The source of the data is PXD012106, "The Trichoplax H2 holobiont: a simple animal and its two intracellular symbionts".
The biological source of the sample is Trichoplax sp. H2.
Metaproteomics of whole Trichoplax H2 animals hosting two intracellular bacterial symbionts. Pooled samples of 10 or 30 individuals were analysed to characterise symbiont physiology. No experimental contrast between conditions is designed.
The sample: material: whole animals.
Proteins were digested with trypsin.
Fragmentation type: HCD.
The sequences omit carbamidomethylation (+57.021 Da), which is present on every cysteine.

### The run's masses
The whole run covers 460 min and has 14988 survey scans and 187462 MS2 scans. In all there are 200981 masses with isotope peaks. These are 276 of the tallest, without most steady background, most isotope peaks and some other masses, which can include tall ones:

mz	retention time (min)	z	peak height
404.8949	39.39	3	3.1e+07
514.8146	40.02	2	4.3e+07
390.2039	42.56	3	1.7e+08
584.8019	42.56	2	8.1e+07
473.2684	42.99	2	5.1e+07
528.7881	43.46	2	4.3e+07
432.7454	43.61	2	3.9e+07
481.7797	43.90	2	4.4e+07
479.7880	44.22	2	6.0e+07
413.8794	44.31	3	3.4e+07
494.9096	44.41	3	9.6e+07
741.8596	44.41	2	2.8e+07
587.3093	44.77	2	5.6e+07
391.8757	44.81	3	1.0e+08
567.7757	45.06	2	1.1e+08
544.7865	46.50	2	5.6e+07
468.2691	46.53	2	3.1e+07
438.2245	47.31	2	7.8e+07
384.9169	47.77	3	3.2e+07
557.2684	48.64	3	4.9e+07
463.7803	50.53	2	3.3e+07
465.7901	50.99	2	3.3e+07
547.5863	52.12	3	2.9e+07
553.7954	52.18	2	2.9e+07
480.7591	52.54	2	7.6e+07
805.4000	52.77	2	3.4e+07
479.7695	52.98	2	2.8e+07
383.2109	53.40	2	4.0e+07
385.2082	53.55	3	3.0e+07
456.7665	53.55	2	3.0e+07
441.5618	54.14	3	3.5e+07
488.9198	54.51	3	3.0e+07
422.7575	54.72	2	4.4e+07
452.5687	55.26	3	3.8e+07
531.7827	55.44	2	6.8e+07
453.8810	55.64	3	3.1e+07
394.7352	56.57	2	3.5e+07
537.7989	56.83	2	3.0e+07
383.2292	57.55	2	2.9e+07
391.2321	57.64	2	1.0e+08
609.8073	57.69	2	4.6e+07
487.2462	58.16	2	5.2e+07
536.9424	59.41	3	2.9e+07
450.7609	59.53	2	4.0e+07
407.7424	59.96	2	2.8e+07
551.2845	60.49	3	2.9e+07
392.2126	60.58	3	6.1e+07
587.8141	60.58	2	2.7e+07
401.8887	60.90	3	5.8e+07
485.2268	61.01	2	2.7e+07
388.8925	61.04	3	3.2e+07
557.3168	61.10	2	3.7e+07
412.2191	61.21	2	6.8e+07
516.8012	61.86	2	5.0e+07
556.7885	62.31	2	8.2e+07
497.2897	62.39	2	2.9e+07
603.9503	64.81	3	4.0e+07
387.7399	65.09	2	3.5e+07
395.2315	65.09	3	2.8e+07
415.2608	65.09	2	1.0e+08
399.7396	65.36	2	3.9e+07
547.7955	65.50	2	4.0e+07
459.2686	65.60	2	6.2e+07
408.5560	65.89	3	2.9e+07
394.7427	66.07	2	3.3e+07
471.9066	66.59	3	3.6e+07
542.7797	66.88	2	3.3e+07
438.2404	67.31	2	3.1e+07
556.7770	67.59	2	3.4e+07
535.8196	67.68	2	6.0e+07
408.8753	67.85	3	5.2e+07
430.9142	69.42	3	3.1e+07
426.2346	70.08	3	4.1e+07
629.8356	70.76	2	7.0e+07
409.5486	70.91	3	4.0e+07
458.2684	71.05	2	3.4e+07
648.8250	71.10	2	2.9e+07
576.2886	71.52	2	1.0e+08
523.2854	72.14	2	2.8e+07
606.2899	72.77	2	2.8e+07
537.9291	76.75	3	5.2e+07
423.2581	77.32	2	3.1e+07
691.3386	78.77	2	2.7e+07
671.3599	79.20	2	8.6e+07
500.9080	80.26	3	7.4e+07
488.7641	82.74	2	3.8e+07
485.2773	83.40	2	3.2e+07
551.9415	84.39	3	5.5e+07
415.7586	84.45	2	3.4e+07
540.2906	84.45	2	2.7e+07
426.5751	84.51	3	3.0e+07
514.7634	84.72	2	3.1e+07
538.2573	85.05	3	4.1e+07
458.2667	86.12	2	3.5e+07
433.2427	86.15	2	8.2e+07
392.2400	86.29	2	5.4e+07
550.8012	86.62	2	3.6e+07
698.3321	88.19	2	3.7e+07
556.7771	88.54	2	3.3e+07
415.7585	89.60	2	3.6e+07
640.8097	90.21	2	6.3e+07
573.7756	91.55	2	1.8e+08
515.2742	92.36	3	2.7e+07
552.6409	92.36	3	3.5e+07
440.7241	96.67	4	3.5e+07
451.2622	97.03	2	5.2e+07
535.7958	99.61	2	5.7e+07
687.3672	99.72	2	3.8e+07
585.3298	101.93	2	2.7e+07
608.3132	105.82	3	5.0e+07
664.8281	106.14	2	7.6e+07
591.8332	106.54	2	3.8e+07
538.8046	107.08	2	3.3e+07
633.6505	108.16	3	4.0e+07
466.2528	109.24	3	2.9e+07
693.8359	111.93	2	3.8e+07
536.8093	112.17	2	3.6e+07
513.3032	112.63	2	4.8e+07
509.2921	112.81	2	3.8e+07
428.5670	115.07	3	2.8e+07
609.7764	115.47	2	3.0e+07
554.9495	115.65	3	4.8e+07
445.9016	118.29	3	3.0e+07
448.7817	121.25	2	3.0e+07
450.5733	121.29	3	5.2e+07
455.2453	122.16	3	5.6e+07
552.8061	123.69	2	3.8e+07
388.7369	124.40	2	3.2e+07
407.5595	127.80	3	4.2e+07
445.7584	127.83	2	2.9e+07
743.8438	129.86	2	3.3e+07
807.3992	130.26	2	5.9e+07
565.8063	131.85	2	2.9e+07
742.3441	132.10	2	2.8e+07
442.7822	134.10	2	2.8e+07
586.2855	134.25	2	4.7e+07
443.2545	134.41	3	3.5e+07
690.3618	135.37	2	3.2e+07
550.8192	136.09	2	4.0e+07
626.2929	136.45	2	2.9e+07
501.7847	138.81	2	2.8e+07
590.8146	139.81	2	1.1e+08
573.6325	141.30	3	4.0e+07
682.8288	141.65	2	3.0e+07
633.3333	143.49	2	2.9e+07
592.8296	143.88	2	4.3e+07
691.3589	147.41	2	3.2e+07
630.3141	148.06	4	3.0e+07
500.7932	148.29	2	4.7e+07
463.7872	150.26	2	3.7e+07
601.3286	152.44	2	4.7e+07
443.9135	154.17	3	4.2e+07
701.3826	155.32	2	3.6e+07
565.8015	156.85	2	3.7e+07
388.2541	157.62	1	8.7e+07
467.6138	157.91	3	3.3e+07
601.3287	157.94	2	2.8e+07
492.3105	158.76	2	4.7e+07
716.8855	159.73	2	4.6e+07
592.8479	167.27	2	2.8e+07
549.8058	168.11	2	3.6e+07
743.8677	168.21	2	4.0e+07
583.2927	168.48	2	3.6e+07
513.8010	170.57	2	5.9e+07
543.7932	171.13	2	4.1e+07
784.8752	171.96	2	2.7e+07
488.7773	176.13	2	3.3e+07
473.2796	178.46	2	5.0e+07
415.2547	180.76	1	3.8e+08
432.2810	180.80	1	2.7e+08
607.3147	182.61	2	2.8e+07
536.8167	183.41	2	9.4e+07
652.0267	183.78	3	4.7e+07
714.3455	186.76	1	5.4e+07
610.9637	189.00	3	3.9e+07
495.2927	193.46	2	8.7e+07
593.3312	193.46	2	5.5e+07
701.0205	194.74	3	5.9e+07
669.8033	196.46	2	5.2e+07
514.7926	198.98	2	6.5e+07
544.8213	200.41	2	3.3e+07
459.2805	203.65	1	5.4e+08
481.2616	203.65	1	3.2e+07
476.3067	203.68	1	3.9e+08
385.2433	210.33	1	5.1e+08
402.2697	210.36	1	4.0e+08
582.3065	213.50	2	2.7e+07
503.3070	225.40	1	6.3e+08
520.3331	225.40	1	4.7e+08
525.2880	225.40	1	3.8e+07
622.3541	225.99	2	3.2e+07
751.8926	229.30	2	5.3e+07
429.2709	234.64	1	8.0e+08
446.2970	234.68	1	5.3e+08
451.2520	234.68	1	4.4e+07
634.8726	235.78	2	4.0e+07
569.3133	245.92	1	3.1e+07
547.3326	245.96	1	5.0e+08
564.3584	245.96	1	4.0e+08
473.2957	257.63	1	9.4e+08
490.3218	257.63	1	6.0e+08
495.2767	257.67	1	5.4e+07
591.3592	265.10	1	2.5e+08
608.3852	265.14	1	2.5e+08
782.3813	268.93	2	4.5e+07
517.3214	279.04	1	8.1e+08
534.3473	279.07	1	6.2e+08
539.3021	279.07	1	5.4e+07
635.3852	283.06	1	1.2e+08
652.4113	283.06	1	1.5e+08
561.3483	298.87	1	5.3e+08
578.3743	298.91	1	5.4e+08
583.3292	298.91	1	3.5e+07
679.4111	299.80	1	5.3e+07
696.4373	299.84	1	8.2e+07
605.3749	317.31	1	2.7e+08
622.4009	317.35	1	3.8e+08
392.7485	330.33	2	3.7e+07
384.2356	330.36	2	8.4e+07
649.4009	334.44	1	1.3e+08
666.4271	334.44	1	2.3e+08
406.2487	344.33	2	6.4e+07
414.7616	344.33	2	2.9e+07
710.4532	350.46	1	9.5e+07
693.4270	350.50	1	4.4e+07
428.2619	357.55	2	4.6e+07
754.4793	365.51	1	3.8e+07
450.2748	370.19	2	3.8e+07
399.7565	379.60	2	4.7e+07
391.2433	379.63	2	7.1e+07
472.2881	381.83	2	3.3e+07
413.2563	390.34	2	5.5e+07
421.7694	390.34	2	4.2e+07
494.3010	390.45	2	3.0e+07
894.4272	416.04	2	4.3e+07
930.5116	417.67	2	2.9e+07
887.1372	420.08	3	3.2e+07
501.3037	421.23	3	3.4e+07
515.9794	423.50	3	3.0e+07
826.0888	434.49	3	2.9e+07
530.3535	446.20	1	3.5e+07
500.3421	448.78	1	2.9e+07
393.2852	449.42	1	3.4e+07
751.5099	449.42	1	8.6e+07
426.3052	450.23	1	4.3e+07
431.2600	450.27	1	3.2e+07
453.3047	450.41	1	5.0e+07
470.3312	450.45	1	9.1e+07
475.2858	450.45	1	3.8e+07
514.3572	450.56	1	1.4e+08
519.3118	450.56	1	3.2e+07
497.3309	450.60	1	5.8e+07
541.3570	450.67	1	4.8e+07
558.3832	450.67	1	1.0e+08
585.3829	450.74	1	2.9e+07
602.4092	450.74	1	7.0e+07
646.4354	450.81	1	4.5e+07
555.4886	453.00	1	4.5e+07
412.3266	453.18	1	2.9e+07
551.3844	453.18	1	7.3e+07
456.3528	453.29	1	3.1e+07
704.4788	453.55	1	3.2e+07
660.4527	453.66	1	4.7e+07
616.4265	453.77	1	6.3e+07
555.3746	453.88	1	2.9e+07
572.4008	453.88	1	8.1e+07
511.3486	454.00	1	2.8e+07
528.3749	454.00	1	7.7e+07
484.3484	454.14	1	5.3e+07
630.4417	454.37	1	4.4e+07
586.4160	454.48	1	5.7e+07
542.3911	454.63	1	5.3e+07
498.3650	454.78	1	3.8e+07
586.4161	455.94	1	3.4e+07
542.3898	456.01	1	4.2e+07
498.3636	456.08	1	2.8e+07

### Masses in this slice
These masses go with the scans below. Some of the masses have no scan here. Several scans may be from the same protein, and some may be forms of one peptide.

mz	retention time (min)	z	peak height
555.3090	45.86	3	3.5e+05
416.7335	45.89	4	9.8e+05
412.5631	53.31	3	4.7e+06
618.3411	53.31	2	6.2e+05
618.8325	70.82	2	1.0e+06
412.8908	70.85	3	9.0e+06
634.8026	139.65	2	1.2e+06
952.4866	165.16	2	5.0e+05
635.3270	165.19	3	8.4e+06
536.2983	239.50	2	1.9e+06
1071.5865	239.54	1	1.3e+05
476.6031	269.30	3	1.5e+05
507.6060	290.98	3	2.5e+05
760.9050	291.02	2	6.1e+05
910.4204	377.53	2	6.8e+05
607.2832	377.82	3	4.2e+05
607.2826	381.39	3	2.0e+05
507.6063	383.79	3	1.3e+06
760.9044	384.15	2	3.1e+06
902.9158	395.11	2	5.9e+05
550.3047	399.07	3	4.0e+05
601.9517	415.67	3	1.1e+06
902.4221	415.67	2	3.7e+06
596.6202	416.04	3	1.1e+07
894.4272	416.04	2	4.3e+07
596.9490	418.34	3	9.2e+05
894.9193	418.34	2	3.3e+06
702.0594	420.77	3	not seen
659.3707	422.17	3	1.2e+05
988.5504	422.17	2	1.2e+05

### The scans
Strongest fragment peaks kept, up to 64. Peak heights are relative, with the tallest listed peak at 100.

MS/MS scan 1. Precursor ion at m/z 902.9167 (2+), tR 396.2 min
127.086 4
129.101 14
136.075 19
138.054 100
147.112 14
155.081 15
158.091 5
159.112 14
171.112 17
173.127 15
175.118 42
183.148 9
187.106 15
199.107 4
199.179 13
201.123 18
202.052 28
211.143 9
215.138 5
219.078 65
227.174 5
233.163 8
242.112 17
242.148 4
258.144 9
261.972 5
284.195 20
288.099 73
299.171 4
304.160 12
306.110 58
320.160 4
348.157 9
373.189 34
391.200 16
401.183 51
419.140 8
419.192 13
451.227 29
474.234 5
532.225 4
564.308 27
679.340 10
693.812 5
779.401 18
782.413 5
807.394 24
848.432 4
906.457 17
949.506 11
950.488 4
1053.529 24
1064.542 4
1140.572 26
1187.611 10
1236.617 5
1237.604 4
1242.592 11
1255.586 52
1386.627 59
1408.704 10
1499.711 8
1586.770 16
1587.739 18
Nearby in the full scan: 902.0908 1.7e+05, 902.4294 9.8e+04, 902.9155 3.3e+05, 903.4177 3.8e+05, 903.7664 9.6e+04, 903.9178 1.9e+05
Interpreted peaks: b2-CH4SO (155.08) | y1-NH3 (158.09) | int(SI-CO) (173.13) | y1 (175.12) | int(SI) (201.12) | b2 (219.08) | b3-CH4SO (242.11) | b3-H2O (288.10) | y2 (304.16) | b3 (306.11) | int(M(+15.99)SI) (348.16) | a4 (391.20) | b4-H2O (401.18) | b4 (419.19) | y3 (451.23) | b5-H2O (532.23) | y4 (564.31) | y5 (679.34) | y11(2+) (693.81) | y6 (807.39) | y7 (906.46) | y8 (1053.53) | y9 (1140.57) | y10 (1255.59) | y11 (1386.63) | y12 (1499.71)
Proposed peptide: AM(+15.99)SIMN(+0.98)SFVQDIFER
Posterior probability: 99%

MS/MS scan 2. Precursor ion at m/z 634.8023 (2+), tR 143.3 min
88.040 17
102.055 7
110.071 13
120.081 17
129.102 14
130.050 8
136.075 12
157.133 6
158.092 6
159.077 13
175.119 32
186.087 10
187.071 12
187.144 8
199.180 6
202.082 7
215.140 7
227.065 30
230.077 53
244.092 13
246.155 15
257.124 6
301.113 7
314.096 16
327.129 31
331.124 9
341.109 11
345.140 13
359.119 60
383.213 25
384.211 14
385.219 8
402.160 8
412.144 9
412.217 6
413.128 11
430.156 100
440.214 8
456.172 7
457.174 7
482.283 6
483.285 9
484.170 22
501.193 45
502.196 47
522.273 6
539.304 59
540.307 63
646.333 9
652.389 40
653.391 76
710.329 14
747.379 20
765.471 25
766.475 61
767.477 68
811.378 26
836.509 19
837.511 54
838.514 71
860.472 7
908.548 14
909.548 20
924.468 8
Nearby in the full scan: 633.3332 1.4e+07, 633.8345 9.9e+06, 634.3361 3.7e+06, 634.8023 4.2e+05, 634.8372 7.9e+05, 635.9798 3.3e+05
Interpreted peaks: a1 (88.04) | y1-NH3 (158.09) | a2 (159.08) | y1 (175.12) | b2 (187.07) | b3 (244.09) | b4-H2O (327.13) | b4 (345.14) | b5-H2O (440.21) | y4 (522.27) | y6-CH4SO (646.33) | y6 (710.33) | y7-CH4SO (747.38) | y7 (811.38) | y8 (924.47)
Proposed peptide: DAGTITGMTVM(+15.99)R
Posterior probability: 70%
Also possible: DAGTITGM(+15.99)TVMR (confidence 15%)
Positional isomers that this scan does not fully resolve.

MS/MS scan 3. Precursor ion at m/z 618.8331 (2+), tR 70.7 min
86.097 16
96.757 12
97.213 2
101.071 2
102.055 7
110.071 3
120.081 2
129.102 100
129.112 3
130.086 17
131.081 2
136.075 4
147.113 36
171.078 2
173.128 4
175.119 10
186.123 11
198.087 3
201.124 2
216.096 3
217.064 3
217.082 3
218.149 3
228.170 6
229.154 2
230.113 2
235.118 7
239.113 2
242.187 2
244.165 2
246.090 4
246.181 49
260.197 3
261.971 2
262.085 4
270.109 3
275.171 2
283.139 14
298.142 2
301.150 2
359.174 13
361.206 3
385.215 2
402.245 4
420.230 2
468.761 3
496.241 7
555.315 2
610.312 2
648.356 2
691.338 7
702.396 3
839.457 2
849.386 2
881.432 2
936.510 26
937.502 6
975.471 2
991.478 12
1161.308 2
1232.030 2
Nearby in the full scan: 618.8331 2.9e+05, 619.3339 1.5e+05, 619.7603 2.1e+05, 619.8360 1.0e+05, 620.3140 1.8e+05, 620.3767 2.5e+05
Interpreted peaks: imm. L/I (86.10) | imm. E (102.06) | imm. H (110.07) | y1-H2O (129.10) | y1-NH3 (130.09) | y1 (147.11) | int(GK) (186.12) | y2-H2O (228.17) | y2-NH3 (229.15) | int(PH) (235.12) | y2 (246.18) | b3-H2O (283.14) | b3 (301.15) | y3 (361.21) | y7(2+) (420.23) | y8(2+) (468.76) | b9(2+) (496.24) | p-NH3(2+) (610.31) | b6 (648.36) | int(PHIEVD) (691.34) | y6 (702.40) | y7 (839.46) | y8 (936.51) | b9 (991.48)
Proposed peptide: N(+0.98)GKPHIEVDVK
Posterior probability: 98%

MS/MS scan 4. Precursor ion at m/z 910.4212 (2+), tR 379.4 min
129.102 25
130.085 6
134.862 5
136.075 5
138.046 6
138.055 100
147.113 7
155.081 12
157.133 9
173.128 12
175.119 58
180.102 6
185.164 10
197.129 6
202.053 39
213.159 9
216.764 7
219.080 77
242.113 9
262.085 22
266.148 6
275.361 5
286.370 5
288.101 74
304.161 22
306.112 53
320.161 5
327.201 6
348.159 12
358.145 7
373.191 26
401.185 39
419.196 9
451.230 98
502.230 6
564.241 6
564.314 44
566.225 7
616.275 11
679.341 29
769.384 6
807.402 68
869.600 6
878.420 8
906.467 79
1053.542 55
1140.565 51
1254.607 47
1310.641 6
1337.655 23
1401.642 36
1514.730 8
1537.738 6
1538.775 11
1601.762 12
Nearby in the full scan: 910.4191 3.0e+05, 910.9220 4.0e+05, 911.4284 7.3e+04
Relative to scan 1, this peptide measures about 15.01 Da heavier. Shared peaks include that scan's y2, y3, y4, y5, y6, y7, y8 and y9. Moved by the same mass: scan 1's y11 to 1401.64, y12 to 1514.73.
Interpreted peaks: b2-CH4SO (155.08) | y1 (175.12) | b2 (219.08) | b3-CH4SO (242.11) | int(M(+15.99)N) (262.09) | b3-H2O (288.10) | y2 (304.16) | b3 (306.11) | int(M(+15.99)SI) (348.16) | b4-H2O (401.19) | b4 (419.20) | y3 (451.23) | b5-CH4SO (502.23) | y4 (564.31) | b5 (566.23) | b6-CH4SO (616.28) | y5 (679.34) | y6 (807.40) | p-CH4SO(2+) (878.42) | y7 (906.47) | y8 (1053.54) | y9 (1140.57) | y10 (1254.61) | y11-CH4SO (1337.66) | y11 (1401.64) | y12 (1514.73) | y13 (1601.76)
Proposed peptide: AM(+15.99)SIM(+15.99)NSFVQDIFER
Posterior probability: 99%

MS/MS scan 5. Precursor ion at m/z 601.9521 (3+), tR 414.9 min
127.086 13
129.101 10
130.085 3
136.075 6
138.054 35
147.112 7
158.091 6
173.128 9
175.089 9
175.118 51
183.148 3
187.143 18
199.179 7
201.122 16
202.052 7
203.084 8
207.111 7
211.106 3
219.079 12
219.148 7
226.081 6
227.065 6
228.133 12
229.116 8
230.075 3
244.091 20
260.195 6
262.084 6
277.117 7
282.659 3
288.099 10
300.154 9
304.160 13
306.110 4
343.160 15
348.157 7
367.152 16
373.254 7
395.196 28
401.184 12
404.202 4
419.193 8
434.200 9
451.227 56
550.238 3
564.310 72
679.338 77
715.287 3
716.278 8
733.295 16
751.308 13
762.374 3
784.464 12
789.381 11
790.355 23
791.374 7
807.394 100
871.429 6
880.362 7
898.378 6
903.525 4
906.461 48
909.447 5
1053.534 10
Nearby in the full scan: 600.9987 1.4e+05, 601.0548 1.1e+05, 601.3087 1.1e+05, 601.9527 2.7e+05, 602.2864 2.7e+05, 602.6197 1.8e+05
Relative to scan 4, this peptide measures about 15.99 Da lighter. The peaks in common include that scan's y1, y2, y3, y4, y5, y6, y7 and y8. Moved by the same mass: that scan's b5 to 550.24.
Interpreted peaks: y1-NH3 (158.09) | int(SI-CO) (173.13) | y1 (175.12) | int(SI) (201.12) | b2 (219.08) | int(VQ) (228.13) | int(DI) (229.12) | int(QD) (244.09) | int(FE) (277.12) | y4(2+) (282.66) | b3-H2O (288.10) | y2 (304.16) | b3 (306.11) | int(VQD) (343.16) | int(M(+15.99)SI) (348.16) | y6-H2O(2+) (395.20) | b4-H2O (401.18) | y6(2+) (404.20) | b4 (419.19) | y3-NH3 (434.20) | y3 (451.23) | b5 (550.24) | y4 (564.31) | y5 (679.34) | b7-H2O (733.30) | b7 (751.31) | y6-H2O (789.38) | y6 (807.39) | b8-H2O (880.36) | b8 (898.38) | y7 (906.46) | y8 (1053.53)
Proposed peptide: AM(+15.99)SIMNSFVQDIFER
Posterior probability: 99%

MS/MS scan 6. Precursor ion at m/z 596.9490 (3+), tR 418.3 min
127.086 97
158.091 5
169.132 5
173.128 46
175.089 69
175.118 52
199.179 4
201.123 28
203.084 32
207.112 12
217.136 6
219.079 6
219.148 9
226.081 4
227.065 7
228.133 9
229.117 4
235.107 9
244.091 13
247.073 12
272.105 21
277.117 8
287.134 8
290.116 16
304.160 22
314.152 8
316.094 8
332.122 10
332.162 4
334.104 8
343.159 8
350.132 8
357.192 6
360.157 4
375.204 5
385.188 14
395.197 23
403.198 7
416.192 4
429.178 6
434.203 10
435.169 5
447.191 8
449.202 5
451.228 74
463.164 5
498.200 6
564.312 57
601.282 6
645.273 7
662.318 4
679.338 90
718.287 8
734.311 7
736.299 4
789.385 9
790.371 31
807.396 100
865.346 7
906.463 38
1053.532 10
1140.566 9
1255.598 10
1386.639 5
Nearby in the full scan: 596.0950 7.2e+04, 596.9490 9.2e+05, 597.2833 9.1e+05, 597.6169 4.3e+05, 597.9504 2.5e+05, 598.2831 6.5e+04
Relative to scan 1, the neutral mass is about 15.99 Da lighter. Recurring here: scan 1's y4, y5, y6, y7, y8, y9, y10 and y11. Shifted by that mass: that scan's b2 to 203.08, b3 to 290.12, b4 to 403.20.
Interpreted peaks: y1-NH3 (158.09) | int(SI-CO) (173.13) | a2 (175.09) | y1 (175.12) | int(SI) (201.12) | b2 (203.08) | int(SF-CO) (207.11) | int(MS) (219.08) | int(VQ) (228.13) | int(DI) (229.12) | int(SF) (235.11) | int(QD) (244.09) | int(MN(+0.98)) (247.07) | b3-H2O (272.11) | int(FE) (277.12) | y2-NH3 (287.13) | b3 (290.12) | y2 (304.16) | int(MSI-H2O) (314.15) | int(MN(+0.98)S-H2O) (316.09) | int(N(+0.98)SF-H2O) (332.12) | int(MSI) (332.16) | int(MN(+0.98)S) (334.10) | int(VQD) (343.16) | int(N(+0.98)SF) (350.13) | int(IMN(+0.98)) (360.16) | a4 (375.20) | b4-H2O (385.19) | y6-H2O(2+) (395.20) | b4 (403.20) | y3-NH3 (434.20) | int(SIMN(+0.98)) (447.19) | int(N(+0.98)SFV) (449.20) | y3 (451.23) | y4 (564.31) | y5-NH3 (662.32) | y5 (679.34) | b7-H2O (718.29) | b7 (736.30) | y6-H2O (789.39) | y6-NH3 (790.37) | y6 (807.40) | y7 (906.46) | y8 (1053.53) | y9 (1140.57) | y10 (1255.60) | y11 (1386.64)
Proposed peptide: AMSIMN(+0.98)SFVQDIFER
Posterior probability: 98%

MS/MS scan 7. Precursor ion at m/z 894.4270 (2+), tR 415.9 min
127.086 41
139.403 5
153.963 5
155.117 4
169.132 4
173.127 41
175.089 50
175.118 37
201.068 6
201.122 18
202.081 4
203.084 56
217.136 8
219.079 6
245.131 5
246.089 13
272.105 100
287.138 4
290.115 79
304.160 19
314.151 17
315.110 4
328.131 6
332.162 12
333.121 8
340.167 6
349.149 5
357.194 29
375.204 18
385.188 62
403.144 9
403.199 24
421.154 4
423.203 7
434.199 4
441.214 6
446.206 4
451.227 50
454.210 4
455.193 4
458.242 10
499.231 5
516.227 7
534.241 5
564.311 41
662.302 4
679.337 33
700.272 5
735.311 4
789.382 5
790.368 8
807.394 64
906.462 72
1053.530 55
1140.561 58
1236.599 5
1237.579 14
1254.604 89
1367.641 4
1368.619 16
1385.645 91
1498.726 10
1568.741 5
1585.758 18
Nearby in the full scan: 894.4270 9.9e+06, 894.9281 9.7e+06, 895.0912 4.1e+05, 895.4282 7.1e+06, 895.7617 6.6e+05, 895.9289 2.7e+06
Against scan 6, the neutral mass is about 0.99 Da lighter. Recurring here: scan 6's y2, y3, y4, y5, y6, y7, y8 and y9. Moved by the same mass: that scan's b7 to 735.31, y10 to 1254.60, y11 to 1385.65.
Interpreted peaks: int(SI-CO) (173.13) | a2 (175.09) | y1 (175.12) | int(MS-H2O) (201.07) | int(SI) (201.12) | int(NS) (202.08) | b2 (203.08) | int(IM-CO) (217.14) | int(MS) (219.08) | int(IM) (245.13) | int(MN) (246.09) | b3-H2O (272.11) | b3 (290.12) | y2 (304.16) | int(MSI-H2O) (314.15) | int(MNS-H2O) (315.11) | int(MSI) (332.16) | int(MNS) (333.12) | int(NSF) (349.15) | a4 (375.20) | b4-H2O (385.19) | b4 (403.20) | y3-NH3 (434.20) | int(SIMN) (446.21) | y3 (451.23) | b5-H2O (516.23) | b5 (534.24) | y4 (564.31) | y5 (679.34) | b7 (735.31) | y6-H2O (789.38) | y6-NH3 (790.37) | y6 (807.39) | y7 (906.46) | y8 (1053.53) | y9 (1140.56) | y10-H2O (1236.60) | y10-NH3 (1237.58) | y10 (1254.60) | y11-H2O (1367.64) | y11-NH3 (1368.62) | y11 (1385.65) | y12 (1498.73) | y13-NH3 (1568.74) | y13 (1585.76)
Proposed peptide: AMSIMNSFVQDIFER
Posterior probability: 99%

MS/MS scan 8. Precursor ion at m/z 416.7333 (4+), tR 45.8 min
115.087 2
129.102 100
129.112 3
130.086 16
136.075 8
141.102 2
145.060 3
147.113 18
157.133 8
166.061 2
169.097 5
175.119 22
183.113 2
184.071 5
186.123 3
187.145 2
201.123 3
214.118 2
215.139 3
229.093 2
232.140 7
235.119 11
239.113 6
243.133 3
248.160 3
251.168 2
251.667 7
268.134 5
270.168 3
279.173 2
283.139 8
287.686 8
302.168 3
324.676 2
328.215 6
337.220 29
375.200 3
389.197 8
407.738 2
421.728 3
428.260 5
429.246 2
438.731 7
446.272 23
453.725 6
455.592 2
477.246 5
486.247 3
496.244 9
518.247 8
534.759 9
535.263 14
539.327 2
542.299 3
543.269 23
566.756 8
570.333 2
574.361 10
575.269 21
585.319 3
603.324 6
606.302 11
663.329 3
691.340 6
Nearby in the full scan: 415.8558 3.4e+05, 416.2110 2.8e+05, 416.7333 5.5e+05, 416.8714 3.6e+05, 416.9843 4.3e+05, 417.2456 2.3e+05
Interpreted peaks: y1-H2O (129.10) | y1-NH3 (130.09) | a2 (145.06) | y1 (147.11) | b5(2+) (268.13) | y5-NH3(2+) (279.17) | b3-H2O (283.14) | y5(2+) (287.69) | b6(2+) (324.68) | y6(2+) (337.22) | b7(2+) (389.20) | y4-H2O (428.26) | y4-NH3 (429.25) | b8(2+) (438.73) | y4 (446.27) | int(PHIE) (477.25) | b9(2+) (496.24) | b5 (535.26) | y5 (574.36) | int(PHIEVD) (691.34)
Proposed peptide: N(+0.98)GKPHIEVDVKGNKK
Posterior probability: 95%

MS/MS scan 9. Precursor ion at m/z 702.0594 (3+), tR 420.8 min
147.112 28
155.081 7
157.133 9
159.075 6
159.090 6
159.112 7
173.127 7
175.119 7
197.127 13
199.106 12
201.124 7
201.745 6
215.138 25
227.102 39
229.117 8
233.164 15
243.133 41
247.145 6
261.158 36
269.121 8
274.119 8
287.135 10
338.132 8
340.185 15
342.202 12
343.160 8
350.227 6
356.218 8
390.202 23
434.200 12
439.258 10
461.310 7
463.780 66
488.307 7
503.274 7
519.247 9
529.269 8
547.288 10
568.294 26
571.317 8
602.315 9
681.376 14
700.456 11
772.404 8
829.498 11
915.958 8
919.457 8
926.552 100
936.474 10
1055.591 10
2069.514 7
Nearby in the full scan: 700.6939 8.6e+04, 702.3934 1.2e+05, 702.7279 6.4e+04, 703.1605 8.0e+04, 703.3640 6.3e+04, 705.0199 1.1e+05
Interpreted peaks: y1 (147.11) | b2 (159.08) | int(EP-CO) (199.11) | int(LE-CO) (215.14) | int(EP) (227.10) | int(VE) (229.12) | int(FI-CO) (233.16) | int(LE) (243.13) | int(FI) (261.16) | b3-H2O (269.12) | b3 (287.14) | int(LEP) (340.19) | int(ELV) (342.20) | int(LEL) (356.22) | int(FLE) (390.20) | b4 (434.20) | y8(2+) (463.78) | y4 (488.31) | b5-H2O (529.27) | b5 (547.29) | int(PELVE) (568.29) | int(PELVEI) (681.38) | y6 (700.46) | y7 (829.50) | b8-NH3 (919.46) | y8 (926.55) | b8 (936.47) | y9 (1055.59)
Proposed peptide: ASQFIFLELEPELVEIVK
Posterior probability: 99%

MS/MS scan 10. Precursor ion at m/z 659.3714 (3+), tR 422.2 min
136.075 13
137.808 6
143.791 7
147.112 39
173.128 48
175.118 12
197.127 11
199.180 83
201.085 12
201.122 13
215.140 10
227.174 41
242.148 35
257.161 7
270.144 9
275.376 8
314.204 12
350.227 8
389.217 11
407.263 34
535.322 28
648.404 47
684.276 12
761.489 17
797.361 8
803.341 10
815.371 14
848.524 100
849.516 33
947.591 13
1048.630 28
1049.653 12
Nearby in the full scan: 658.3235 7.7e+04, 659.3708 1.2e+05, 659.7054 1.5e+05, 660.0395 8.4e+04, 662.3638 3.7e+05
Interpreted peaks: y1 (147.11) | int(TV-CO) (173.13) | int(IT-H2O) (197.13) | a2 (199.18) | int(AE) (201.09) | int(TV) (201.12) | int(IT) (215.14) | b2 (227.17) | int(LQ) (242.15) | a3 (314.20) | int(LQF) (389.22) | y3 (407.26) | y4 (535.32) | y5 (648.40) | y6 (761.49) | b8-H2O (797.36) | b8 (815.37) | y7 (848.52) | y8 (947.59) | y9 (1048.63)
Proposed peptide: IIDN(+0.98)GTAEITVSLLQFLK
Posterior probability: 90%

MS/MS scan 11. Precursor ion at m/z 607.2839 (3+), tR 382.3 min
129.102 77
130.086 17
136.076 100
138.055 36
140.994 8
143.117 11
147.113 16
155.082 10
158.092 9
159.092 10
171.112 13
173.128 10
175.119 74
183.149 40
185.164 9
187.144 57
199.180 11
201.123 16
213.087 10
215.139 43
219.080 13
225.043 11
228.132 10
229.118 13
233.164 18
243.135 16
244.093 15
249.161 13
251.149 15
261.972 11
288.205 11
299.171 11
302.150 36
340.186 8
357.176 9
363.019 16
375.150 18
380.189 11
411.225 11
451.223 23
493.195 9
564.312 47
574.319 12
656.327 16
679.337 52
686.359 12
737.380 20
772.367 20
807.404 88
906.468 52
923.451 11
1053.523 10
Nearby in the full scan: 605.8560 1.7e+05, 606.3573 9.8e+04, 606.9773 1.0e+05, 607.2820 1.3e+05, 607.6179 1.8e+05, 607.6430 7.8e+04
The same neutral mass as scan 4, in a different charge state, but 3 min later. The peaks in common include scan 4's b2, y1, y3, y4, y5, y6, y7 and y8.
Interpreted peaks: b2-CH4SO (155.08) | y1-NH3 (158.09) | y1 (175.12) | b2 (219.08) | int(QDI) (357.18) | y3 (451.22) | y4 (564.31) | y5 (679.34) | y6 (807.40) | y7 (906.47) | y8 (1053.52)
Proposed peptide: AM(+15.99)SIM(+15.99)NSFVQDIFER
Posterior probability: 99%

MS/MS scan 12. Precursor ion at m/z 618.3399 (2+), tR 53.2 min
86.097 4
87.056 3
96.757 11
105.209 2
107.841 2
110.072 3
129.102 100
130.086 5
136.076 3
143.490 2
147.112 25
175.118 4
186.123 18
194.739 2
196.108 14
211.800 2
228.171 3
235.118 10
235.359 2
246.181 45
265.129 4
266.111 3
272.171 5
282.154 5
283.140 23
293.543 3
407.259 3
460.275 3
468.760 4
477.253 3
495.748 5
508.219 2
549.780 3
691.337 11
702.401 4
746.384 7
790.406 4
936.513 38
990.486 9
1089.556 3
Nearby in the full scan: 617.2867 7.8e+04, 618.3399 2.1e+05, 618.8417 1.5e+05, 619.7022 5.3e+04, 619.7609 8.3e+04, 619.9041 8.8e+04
Relative to scan 3, this peptide measures about 0.99 Da lighter. The peaks in common include that scan's y1, y2, y6, y8 and y8(2+). Shifted by that mass, divided by the ion's charge: scan 3's b9(2+) to 495.75.
Interpreted peaks: imm. L/I (86.10) | a1 (87.06) | imm. H (110.07) | y1-H2O (129.10) | y1-NH3 (130.09) | y1 (147.11) | int(GK) (186.12) | y2-H2O (228.17) | int(PH) (235.12) | y2 (246.18) | a3 (272.17) | b3-H2O (282.15) | b3-NH3 (283.14) | y4 (460.28) | y8(2+) (468.76) | b9(2+) (495.75) | int(PHIEVD) (691.34) | y6 (702.40) | y8 (936.51) | b10 (1089.56)
Proposed peptide: NGKPHIEVDVK
Posterior probability: 85%

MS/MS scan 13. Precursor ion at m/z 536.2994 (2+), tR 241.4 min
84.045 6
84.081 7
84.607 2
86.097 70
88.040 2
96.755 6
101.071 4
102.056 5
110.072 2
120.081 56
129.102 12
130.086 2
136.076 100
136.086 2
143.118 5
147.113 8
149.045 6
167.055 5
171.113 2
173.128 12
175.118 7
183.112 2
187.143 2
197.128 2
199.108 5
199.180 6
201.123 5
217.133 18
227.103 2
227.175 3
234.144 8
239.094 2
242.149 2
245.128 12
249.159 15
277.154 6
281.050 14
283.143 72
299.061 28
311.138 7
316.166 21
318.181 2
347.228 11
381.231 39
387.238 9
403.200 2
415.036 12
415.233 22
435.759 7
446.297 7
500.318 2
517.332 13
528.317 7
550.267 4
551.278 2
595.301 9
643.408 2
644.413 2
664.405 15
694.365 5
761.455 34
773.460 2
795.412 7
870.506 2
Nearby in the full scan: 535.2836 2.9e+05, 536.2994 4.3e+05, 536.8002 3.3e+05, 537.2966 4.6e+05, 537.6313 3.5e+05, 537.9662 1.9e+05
Interpreted peaks: imm. K-NH3 (84.08) | imm. L/I (86.10) | imm. F (120.08) | y1-H2O (129.10) | y1-NH3 (130.09) | imm. Y (136.08) | int(AV-CO) (143.12) | y1 (147.11) | int(AV) (171.11) | int(IS-CO) (173.13) | int(IS-H2O) (183.11) | int(IS) (201.12) | int(FP-CO) (217.13) | y2 (234.14) | int(FP) (245.13) | a2 (283.14) | b2 (311.14) | int(PFA) (316.17) | int(FAV) (318.18) | y3 (347.23) | y7(2+) (381.23) | int(PFAV) (415.23) | y4 (446.30) | y5 (517.33) | int(PFAVI) (528.32) | y6 (664.41) | y7 (761.46)
Proposed peptide: YFPFAVISK
Posterior probability: 99%

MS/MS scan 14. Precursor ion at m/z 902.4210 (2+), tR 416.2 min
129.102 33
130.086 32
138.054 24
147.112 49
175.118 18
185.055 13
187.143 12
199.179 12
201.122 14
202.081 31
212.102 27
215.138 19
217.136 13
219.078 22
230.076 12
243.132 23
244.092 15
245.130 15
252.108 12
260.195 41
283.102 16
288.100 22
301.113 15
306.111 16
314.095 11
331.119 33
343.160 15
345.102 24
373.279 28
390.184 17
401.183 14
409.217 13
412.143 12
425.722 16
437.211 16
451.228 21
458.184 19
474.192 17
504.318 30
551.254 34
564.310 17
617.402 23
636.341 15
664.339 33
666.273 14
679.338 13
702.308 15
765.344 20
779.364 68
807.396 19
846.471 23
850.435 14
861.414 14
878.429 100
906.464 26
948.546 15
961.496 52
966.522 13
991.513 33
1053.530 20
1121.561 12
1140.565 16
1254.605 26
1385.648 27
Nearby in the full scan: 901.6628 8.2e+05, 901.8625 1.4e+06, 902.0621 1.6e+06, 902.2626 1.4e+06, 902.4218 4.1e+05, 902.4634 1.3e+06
Same neutral mass as scan 5, in a different charge state. Shared peaks include that scan's b3, y1, y3, y4, y5, y6, y7 and y8.
Interpreted peaks: y1 (175.12) | b2 (219.08) | b3-H2O (288.10) | b3 (306.11) | b4-H2O (401.18) | y3 (451.23) | y4 (564.31) | y5 (679.34) | y6 (807.40) | y7 (906.46) | y8 (1053.53) | y9 (1140.57) | y10 (1254.61) | y11 (1385.65)
Proposed peptide: AM(+15.99)SIMNSFVQDIFER
Posterior probability: 99%

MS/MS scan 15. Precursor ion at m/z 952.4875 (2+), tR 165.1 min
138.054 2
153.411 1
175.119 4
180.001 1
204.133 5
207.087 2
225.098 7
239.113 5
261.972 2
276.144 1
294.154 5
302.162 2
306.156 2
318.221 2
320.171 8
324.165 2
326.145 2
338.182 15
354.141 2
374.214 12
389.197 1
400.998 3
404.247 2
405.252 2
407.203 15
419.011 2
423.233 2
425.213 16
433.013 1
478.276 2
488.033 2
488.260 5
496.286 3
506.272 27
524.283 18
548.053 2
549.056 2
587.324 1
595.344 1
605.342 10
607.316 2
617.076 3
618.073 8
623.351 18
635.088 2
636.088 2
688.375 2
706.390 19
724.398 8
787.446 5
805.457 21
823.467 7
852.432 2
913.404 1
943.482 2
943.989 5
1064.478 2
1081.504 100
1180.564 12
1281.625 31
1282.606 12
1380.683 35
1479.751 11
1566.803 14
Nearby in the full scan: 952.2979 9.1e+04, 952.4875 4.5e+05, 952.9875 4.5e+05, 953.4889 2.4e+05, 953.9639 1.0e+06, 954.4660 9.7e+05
Interpreted peaks: y1 (175.12) | int(HS-H2O) (207.09) | int(HS) (225.10) | int(TH) (239.11) | int(HSV-H2O) (306.16) | b3-H2O (320.17) | int(HSV) (324.17) | int(THS) (326.15) | b3 (338.18) | y3 (374.21) | b4-H2O (407.20) | int(HSVV) (423.23) | b4 (425.21) | b10(2+) (496.29) | b5-H2O (506.27) | b5 (524.28) | b6-H2O (605.34) | b6 (623.35) | b7-H2O (706.39) | b7 (724.40) | b8-H2O (805.46) | b8 (823.47) | y15(2+) (852.43) | y7 (913.40) | p-H2O(2+) (943.48) | y9-NH3 (1064.48) | y9 (1081.50) | y10 (1180.56) | y11 (1281.63) | y12 (1380.68) | y13 (1479.75) | y14 (1566.80)
Proposed peptide: VTHSVVTVPAYFNDAQR
Posterior probability: 99%

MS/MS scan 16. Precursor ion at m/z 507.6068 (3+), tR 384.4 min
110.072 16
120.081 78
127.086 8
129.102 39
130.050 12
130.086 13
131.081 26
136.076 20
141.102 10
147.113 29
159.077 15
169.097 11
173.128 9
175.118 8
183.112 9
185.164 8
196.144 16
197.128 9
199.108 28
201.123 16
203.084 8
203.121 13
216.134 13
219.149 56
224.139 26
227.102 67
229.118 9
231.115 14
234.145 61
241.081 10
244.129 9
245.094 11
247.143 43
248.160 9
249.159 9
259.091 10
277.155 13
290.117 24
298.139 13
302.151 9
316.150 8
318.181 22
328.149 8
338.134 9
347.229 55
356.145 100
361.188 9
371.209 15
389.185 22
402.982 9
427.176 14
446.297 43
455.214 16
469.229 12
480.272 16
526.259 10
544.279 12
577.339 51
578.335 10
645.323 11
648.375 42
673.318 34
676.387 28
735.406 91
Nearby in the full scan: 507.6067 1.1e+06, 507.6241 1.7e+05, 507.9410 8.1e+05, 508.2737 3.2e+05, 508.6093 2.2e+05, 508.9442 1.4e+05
Interpreted peaks: imm. F (120.08) | y1-H2O (129.10) | y1-NH3 (130.09) | int(SA-CO) (131.08) | int(AP-CO) (141.10) | y1 (147.11) | int(SA) (159.08) | int(AP) (169.10) | int(IS-CO) (173.13) | int(IS-H2O) (183.11) | int(PE-CO) (199.11) | int(IS) (201.12) | int(AM) (203.08) | int(MV-CO) (203.12) | y2-H2O (216.13) | a2 (219.15) | int(PE) (227.10) | int(MV) (231.12) | y2 (234.15) | int(EE-H2O) (241.08) | b2 (247.14) | int(EE) (259.09) | int(SAM) (290.12) | int(APE) (298.14) | int(AMV) (302.15) | b3 (318.18) | int(PEE-H2O) (338.13) | y3 (347.23) | int(PEE) (356.15) | int(SAMV) (389.19) | y4 (446.30) | int(PEEI) (469.23) | b5 (544.28) | y5 (577.34) | a6 (645.32) | y6 (648.38) | b6 (673.32) | y7 (735.41)
Proposed peptide: VFAPEEISAMVLSK
Posterior probability: 99%

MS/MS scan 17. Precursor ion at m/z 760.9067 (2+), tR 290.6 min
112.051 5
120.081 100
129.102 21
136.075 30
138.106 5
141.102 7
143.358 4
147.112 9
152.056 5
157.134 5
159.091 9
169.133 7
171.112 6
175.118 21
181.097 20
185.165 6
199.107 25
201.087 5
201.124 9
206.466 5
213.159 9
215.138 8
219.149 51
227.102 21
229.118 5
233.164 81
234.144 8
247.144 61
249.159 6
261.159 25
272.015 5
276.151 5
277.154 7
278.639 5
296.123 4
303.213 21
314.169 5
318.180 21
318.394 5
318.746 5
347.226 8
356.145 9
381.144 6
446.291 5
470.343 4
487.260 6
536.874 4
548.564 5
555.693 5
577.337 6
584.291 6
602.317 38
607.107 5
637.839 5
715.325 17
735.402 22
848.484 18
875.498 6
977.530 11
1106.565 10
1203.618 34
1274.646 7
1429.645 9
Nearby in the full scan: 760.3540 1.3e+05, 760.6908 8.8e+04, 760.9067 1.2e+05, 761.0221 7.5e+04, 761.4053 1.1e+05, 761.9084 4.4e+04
Same neutral mass as scan 16, in a different charge state, but 94 min earlier. Recurring here: that scan's b2, b3, y1, y2, y3, y4, y5 and y7.
Interpreted peaks: imm. F (120.08) | y1-H2O (129.10) | y1 (147.11) | int(VL-CO) (185.17) | int(PE-CO) (199.11) | int(IS) (201.12) | int(VL) (213.16) | a2 (219.15) | int(PE) (227.10) | y2 (234.14) | b2 (247.14) | b3 (318.18) | y3 (347.23) | int(PEE) (356.15) | y4 (446.29) | y5 (577.34) | y11(2+) (602.32) | y12(2+) (637.84) | y7 (735.40) | y8 (848.48) | y9 (977.53) | y10 (1106.57) | y11 (1203.62) | y12 (1274.65)
Proposed peptide: VFAPEEISAMVLSK
Posterior probability: 99%

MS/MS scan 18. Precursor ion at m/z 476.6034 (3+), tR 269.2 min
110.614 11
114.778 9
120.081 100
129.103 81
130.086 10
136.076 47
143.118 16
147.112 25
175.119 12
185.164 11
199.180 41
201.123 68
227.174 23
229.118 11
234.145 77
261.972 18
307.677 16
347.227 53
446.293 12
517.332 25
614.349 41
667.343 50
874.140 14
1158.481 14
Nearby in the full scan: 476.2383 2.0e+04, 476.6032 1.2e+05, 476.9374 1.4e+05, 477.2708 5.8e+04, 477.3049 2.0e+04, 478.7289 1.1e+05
Relative to scan 13, this peptide measures about 356.20 Da heavier. Recurring here: that scan's y1, y2, y3, y4 and y5. Shifted by that mass: scan 13's b2 to 667.34 (b5 here).
Interpreted peaks: imm. F (120.08) | y1-H2O (129.10) | y1-NH3 (130.09) | imm. Y (136.08) | y1 (147.11) | a2 (201.12) | b2 (229.12) | y2 (234.15) | y3 (347.23) | y4 (446.29) | y5 (517.33) | b5 (667.34)
Proposed peptide: DIKYFPFAVISK
Posterior probability: 99%

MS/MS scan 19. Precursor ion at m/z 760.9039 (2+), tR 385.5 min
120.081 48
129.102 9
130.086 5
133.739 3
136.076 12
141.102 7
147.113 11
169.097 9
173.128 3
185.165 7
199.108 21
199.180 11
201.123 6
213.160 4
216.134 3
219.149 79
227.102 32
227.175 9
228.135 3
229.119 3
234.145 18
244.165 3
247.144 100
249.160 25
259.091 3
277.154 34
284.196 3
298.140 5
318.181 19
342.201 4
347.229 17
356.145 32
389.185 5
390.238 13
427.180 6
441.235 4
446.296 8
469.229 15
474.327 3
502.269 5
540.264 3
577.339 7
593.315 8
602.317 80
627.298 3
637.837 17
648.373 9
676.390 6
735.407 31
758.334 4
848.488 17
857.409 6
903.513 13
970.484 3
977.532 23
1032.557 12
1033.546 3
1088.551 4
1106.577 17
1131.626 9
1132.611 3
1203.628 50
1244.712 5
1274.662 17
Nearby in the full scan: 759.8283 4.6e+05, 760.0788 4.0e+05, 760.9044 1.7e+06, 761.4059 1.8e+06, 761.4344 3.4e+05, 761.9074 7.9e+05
The same neutral mass as scan 16, at another charge. Recurring here: scan 16's b3, y1, y2, y3, y4, y5, y6 and y7.
Interpreted peaks: imm. F (120.08) | y1-H2O (129.10) | y1-NH3 (130.09) | int(AP-CO) (141.10) | y1 (147.11) | int(AP) (169.10) | int(IS-CO) (173.13) | int(VL-CO) (185.17) | int(PE-CO) (199.11) | int(IS) (201.12) | int(VL) (213.16) | y2-H2O (216.13) | a2 (219.15) | int(PE) (227.10) | y2 (234.15) | b2 (247.14) | int(EE) (259.09) | int(APE) (298.14) | b3 (318.18) | y3 (347.23) | int(PEE) (356.15) | int(SAMV) (389.19) | int(APEE) (427.18) | y4 (446.30) | int(PEEI) (469.23) | y5 (577.34) | y11-H2O(2+) (593.32) | y11(2+) (602.32) | int(PEEISA) (627.30) | y12(2+) (637.84) | y6 (648.37) | y7 (735.41) | y8 (848.49) | y9 (977.53) | y10 (1106.58) | y11 (1203.63) | y12 (1274.66)
Proposed peptide: VFAPEEISAMVLSK
Posterior probability: 99%
Likely interfering peptide: IYLVEGAVSDLITK, charge 2, m/z 760.93; its peaks: b2 (277.15) | b3 (390.24) | y4 (474.33) | y6 (676.39) | y9 (903.51) | y10 (1032.56) | y11 (1131.63) | y12 (1244.71)

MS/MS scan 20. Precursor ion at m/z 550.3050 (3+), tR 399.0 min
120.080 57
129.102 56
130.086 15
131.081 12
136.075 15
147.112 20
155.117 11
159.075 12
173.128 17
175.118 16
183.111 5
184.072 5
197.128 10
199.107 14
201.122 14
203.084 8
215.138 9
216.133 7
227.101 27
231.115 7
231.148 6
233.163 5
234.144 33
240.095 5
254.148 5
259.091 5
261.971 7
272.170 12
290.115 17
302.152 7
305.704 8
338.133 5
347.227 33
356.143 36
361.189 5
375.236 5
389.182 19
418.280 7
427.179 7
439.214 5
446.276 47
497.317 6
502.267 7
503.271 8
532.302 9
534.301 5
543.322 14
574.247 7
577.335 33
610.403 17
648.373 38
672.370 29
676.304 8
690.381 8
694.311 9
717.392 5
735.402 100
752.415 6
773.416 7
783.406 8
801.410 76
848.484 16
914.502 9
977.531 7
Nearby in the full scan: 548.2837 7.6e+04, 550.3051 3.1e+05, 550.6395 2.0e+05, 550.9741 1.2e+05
Relative to scan 17, this peptide measures about 128.09 Da heavier. Shared peaks include scan 17's y1, y2, y3, y5, y7, y8 and y9. Moved by the same mass: scan 17's b2 to 375.24 (b3 here), b3 to 446.28 (b4 here).
Interpreted peaks: imm. F (120.08) | y1-H2O (129.10) | y1-NH3 (130.09) | int(SA-CO) (131.08) | y1 (147.11) | int(SA) (159.08) | int(IS-CO) (173.13) | int(IS-H2O) (183.11) | int(PE-CO) (199.11) | int(IS) (201.12) | int(AM) (203.08) | y4-NH3(2+) (215.14) | y2-H2O (216.13) | int(PE) (227.10) | int(MV) (231.12) | y2 (234.14) | int(EE) (259.09) | b5(2+) (272.17) | int(SAM) (290.12) | int(AMV) (302.15) | int(PEE-H2O) (338.13) | y3 (347.23) | int(PEE) (356.14) | b3 (375.24) | int(SAMV) (389.18) | a4 (418.28) | int(APEE) (427.18) | b4 (446.28) | b5 (543.32) | y5 (577.34) | y6 (648.37) | b6 (672.37) | y7-H2O (717.39) | y7 (735.40) | a7 (773.42) | b7-H2O (783.41) | b7 (801.41) | y8 (848.48) | b8 (914.50) | y9 (977.53)
Proposed peptide: KVFAPEEISAMVLSK
Posterior probability: 99%

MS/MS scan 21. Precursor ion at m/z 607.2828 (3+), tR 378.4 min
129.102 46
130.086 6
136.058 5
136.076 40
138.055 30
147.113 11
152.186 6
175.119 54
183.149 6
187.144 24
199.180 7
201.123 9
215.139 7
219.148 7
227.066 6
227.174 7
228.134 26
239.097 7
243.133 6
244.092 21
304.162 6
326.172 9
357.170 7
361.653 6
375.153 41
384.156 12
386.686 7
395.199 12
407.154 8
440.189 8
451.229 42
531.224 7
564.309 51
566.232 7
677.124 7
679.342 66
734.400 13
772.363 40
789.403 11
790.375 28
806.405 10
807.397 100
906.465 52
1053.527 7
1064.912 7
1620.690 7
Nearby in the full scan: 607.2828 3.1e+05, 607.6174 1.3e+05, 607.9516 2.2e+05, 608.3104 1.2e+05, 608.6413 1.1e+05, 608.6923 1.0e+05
Same neutral mass as scan 4, in a different charge state. Recurring here: scan 4's y1, y2, y3, y4, y5, y6, y7 and y8.
Interpreted peaks: y1 (175.12) | int(SI) (201.12) | int(VQ) (228.13) | int(QD) (244.09) | y2 (304.16) | y6-H2O(2+) (395.20) | y3 (451.23) | y4 (564.31) | b5 (566.23) | y5 (679.34) | y6-NH3 (790.38) | y6 (807.40) | y7 (906.47) | y8 (1053.53)
Proposed peptide: AM(+15.99)SIM(+15.99)NSFVQDIFER
Posterior probability: 99%

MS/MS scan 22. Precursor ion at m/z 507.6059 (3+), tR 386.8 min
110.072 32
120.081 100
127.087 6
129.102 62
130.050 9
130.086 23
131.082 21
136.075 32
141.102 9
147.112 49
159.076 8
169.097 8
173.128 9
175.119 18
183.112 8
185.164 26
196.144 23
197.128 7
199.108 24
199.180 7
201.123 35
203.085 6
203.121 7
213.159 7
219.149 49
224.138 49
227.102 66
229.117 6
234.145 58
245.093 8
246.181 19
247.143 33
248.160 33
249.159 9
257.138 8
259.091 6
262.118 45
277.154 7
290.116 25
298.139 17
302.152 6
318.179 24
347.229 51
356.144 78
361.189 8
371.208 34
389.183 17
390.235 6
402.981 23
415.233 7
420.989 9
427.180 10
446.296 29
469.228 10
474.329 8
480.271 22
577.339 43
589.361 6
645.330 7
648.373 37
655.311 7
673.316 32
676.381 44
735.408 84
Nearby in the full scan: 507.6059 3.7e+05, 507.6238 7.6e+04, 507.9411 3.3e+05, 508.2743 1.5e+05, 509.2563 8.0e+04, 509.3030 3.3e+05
The same neutral mass as scan 19, in a different charge state. Recurring here: that scan's b3, y1, y2, y3, y4, y5, y6 and y7.
Interpreted peaks: imm. F (120.08) | y1-H2O (129.10) | y1-NH3 (130.09) | int(SA-CO) (131.08) | int(AP-CO) (141.10) | y1 (147.11) | int(SA) (159.08) | int(AP) (169.10) | int(IS-CO) (173.13) | int(IS-H2O) (183.11) | int(VL-CO) (185.16) | int(PE-CO) (199.11) | int(IS) (201.12) | int(AM) (203.09) | int(VL) (213.16) | a2 (219.15) | int(PE) (227.10) | y2 (234.15) | b2 (247.14) | int(EE) (259.09) | int(SAM) (290.12) | int(APE) (298.14) | int(AMV) (302.15) | b3 (318.18) | y3 (347.23) | int(PEE) (356.14) | int(SAMV) (389.18) | b4 (415.23) | int(APEE) (427.18) | y4 (446.30) | int(PEEI) (469.23) | y9-H2O(2+) (480.27) | y5 (577.34) | y6 (648.37) | b6-H2O (655.31) | b6 (673.32) | y7 (735.41)
Proposed peptide: VFAPEEISAMVLSK
Posterior probability: 99%

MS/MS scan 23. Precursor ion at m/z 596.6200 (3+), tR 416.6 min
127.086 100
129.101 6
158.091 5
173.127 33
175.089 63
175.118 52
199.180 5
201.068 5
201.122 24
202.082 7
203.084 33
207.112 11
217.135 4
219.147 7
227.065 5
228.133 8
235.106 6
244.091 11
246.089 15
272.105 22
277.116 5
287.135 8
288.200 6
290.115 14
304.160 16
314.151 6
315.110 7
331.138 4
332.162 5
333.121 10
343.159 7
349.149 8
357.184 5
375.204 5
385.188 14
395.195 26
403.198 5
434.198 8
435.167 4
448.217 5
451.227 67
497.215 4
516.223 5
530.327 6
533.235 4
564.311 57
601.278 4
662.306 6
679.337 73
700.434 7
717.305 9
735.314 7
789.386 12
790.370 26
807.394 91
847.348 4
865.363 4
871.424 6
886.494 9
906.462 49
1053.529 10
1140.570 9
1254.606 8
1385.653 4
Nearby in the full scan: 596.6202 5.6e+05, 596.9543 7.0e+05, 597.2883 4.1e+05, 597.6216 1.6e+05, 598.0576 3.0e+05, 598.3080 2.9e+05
The same neutral mass as scan 7, in a different charge state. The peaks in common include that scan's y4, y5, y6, y7, y8, y9, y10 and y11.
Interpreted peaks: y1-NH3 (158.09) | int(SI-CO) (173.13) | a2 (175.09) | y1 (175.12) | int(SI) (201.12) | int(NS) (202.08) | b2 (203.08) | int(SF-CO) (207.11) | int(VQ) (228.13) | int(SF) (235.11) | int(QD) (244.09) | int(MN) (246.09) | b3-H2O (272.11) | int(FE) (277.12) | y2-NH3 (287.14) | b3 (290.12) | y2 (304.16) | int(MSI-H2O) (314.15) | int(MNS-H2O) (315.11) | int(NSF-H2O) (331.14) | int(MSI) (332.16) | int(MNS) (333.12) | int(VQD) (343.16) | int(NSF) (349.15) | a4 (375.20) | b4-H2O (385.19) | y6-H2O(2+) (395.20) | b4 (403.20) | y3-NH3 (434.20) | int(NSFV) (448.22) | y3 (451.23) | b5-H2O (516.22) | y4 (564.31) | y5-NH3 (662.31) | y5 (679.34) | b7-H2O (717.31) | b7 (735.31) | y6-H2O (789.39) | y6-NH3 (790.37) | y6 (807.39) | y7 (906.46) | y8 (1053.53) | y9 (1140.57) | y10 (1254.61) | y11 (1385.65)
Proposed peptide: AMSIMNSFVQDIFER
Posterior probability: 99%

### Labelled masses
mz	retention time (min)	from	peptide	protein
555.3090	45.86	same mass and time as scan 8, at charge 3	N(+0.98)GKPHIEVDVKGNKK	Endoplasmic reticulum chaperone BIP (B3RNC0)
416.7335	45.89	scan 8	N(+0.98)GKPHIEVDVKGNKK	Endoplasmic reticulum chaperone BIP (B3RNC0)
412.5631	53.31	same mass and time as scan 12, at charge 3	NGKPHIEVDVK	Endoplasmic reticulum chaperone BIP (B3RNC0)
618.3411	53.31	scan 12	NGKPHIEVDVK	Endoplasmic reticulum chaperone BIP (B3RNC0)
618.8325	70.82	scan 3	N(+0.98)GKPHIEVDVK	Endoplasmic reticulum chaperone BIP (B3RNC0)
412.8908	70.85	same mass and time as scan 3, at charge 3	N(+0.98)GKPHIEVDVK	Endoplasmic reticulum chaperone BIP (B3RNC0)
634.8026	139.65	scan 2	DAGTITGMTVM(+15.99)R (site uncertain)	Endoplasmic reticulum chaperone BIP (B3RNC0)
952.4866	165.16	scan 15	VTHSVVTVPAYFNDAQR	Endoplasmic reticulum chaperone BIP (B3RNC0)
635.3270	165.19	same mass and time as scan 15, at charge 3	VTHSVVTVPAYFNDAQR	Endoplasmic reticulum chaperone BIP (B3RNC0)
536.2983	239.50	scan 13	YFPFAVISK	Endoplasmic reticulum chaperone BIP (B3RNC0)
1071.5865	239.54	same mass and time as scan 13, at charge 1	YFPFAVISK	Endoplasmic reticulum chaperone BIP (B3RNC0)
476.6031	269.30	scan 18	DIKYFPFAVISK	Endoplasmic reticulum chaperone BIP (B3RNC0)
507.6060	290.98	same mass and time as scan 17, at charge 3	VFAPEEISAMVLSK	Endoplasmic reticulum chaperone BIP (B3RNC0)
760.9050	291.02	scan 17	VFAPEEISAMVLSK	Endoplasmic reticulum chaperone BIP (B3RNC0)
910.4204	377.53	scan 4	AM(+15.99)SIM(+15.99)NSFVQDIFER	Histone H2B (B3S2I2)
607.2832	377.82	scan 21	AM(+15.99)SIM(+15.99)NSFVQDIFER	Histone H2B (B3S2I2)
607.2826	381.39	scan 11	AM(+15.99)SIM(+15.99)NSFVQDIFER	Histone H2B (B3S2I2)
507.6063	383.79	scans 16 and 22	VFAPEEISAMVLSK	Endoplasmic reticulum chaperone BIP (B3RNC0)
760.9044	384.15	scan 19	VFAPEEISAMVLSK	Endoplasmic reticulum chaperone BIP (B3RNC0)
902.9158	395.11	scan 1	AM(+15.99)SIMN(+0.98)SFVQDIFER	Histone H2B (B3S2I2)
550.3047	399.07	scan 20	KVFAPEEISAMVLSK	Endoplasmic reticulum chaperone BIP (B3RNC0)
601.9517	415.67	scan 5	AM(+15.99)SIMNSFVQDIFER	Histone H2B (B3S2I2)
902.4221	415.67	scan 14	AM(+15.99)SIMNSFVQDIFER	Histone H2B (B3S2I2)
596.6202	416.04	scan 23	AMSIMNSFVQDIFER	Histone H2B (B3S2I2)
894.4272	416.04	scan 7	AMSIMNSFVQDIFER	Histone H2B (B3S2I2)
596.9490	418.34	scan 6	AMSIMN(+0.98)SFVQDIFER	Histone H2B (B3S2I2)
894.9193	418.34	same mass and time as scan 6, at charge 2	AMSIMN(+0.98)SFVQDIFER	Histone H2B (B3S2I2)
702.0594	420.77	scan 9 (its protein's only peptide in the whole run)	ASQFIFLELEPELVEIVK	Dynamin N-terminal domain-containing protein (B3RTG1) (rests on one peptide)
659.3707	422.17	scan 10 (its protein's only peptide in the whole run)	IIDN(+0.98)GTAEITVSLLQFLK	Dynamin N-terminal domain-containing protein (B3RTG1) (rests on one peptide)
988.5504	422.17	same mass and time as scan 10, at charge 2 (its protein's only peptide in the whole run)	IIDN(+0.98)GTAEITVSLLQFLK	Dynamin N-terminal domain-containing protein (B3RTG1) (rests on one peptide)

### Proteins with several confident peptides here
- Scans 2, 3, 8, 12, 13, 15, 16, 17, 18, 19, 20 and 22: 8 peptides of Endoplasmic reticulum chaperone BIP (TRIADDRAFT_63625, B3RNC0, Trichoplax adhaerens). These scans cover residues 113-153, 166-182 and 187-198 of its 666 residues.
- Scans 9 and 10: 2 peptides of Dynamin N-terminal domain-containing protein (TRIADDRAFT_54953, B3RTG1, Trichoplax adhaerens). These scans cover residues 85-102 and 505-522 of its 797 residues.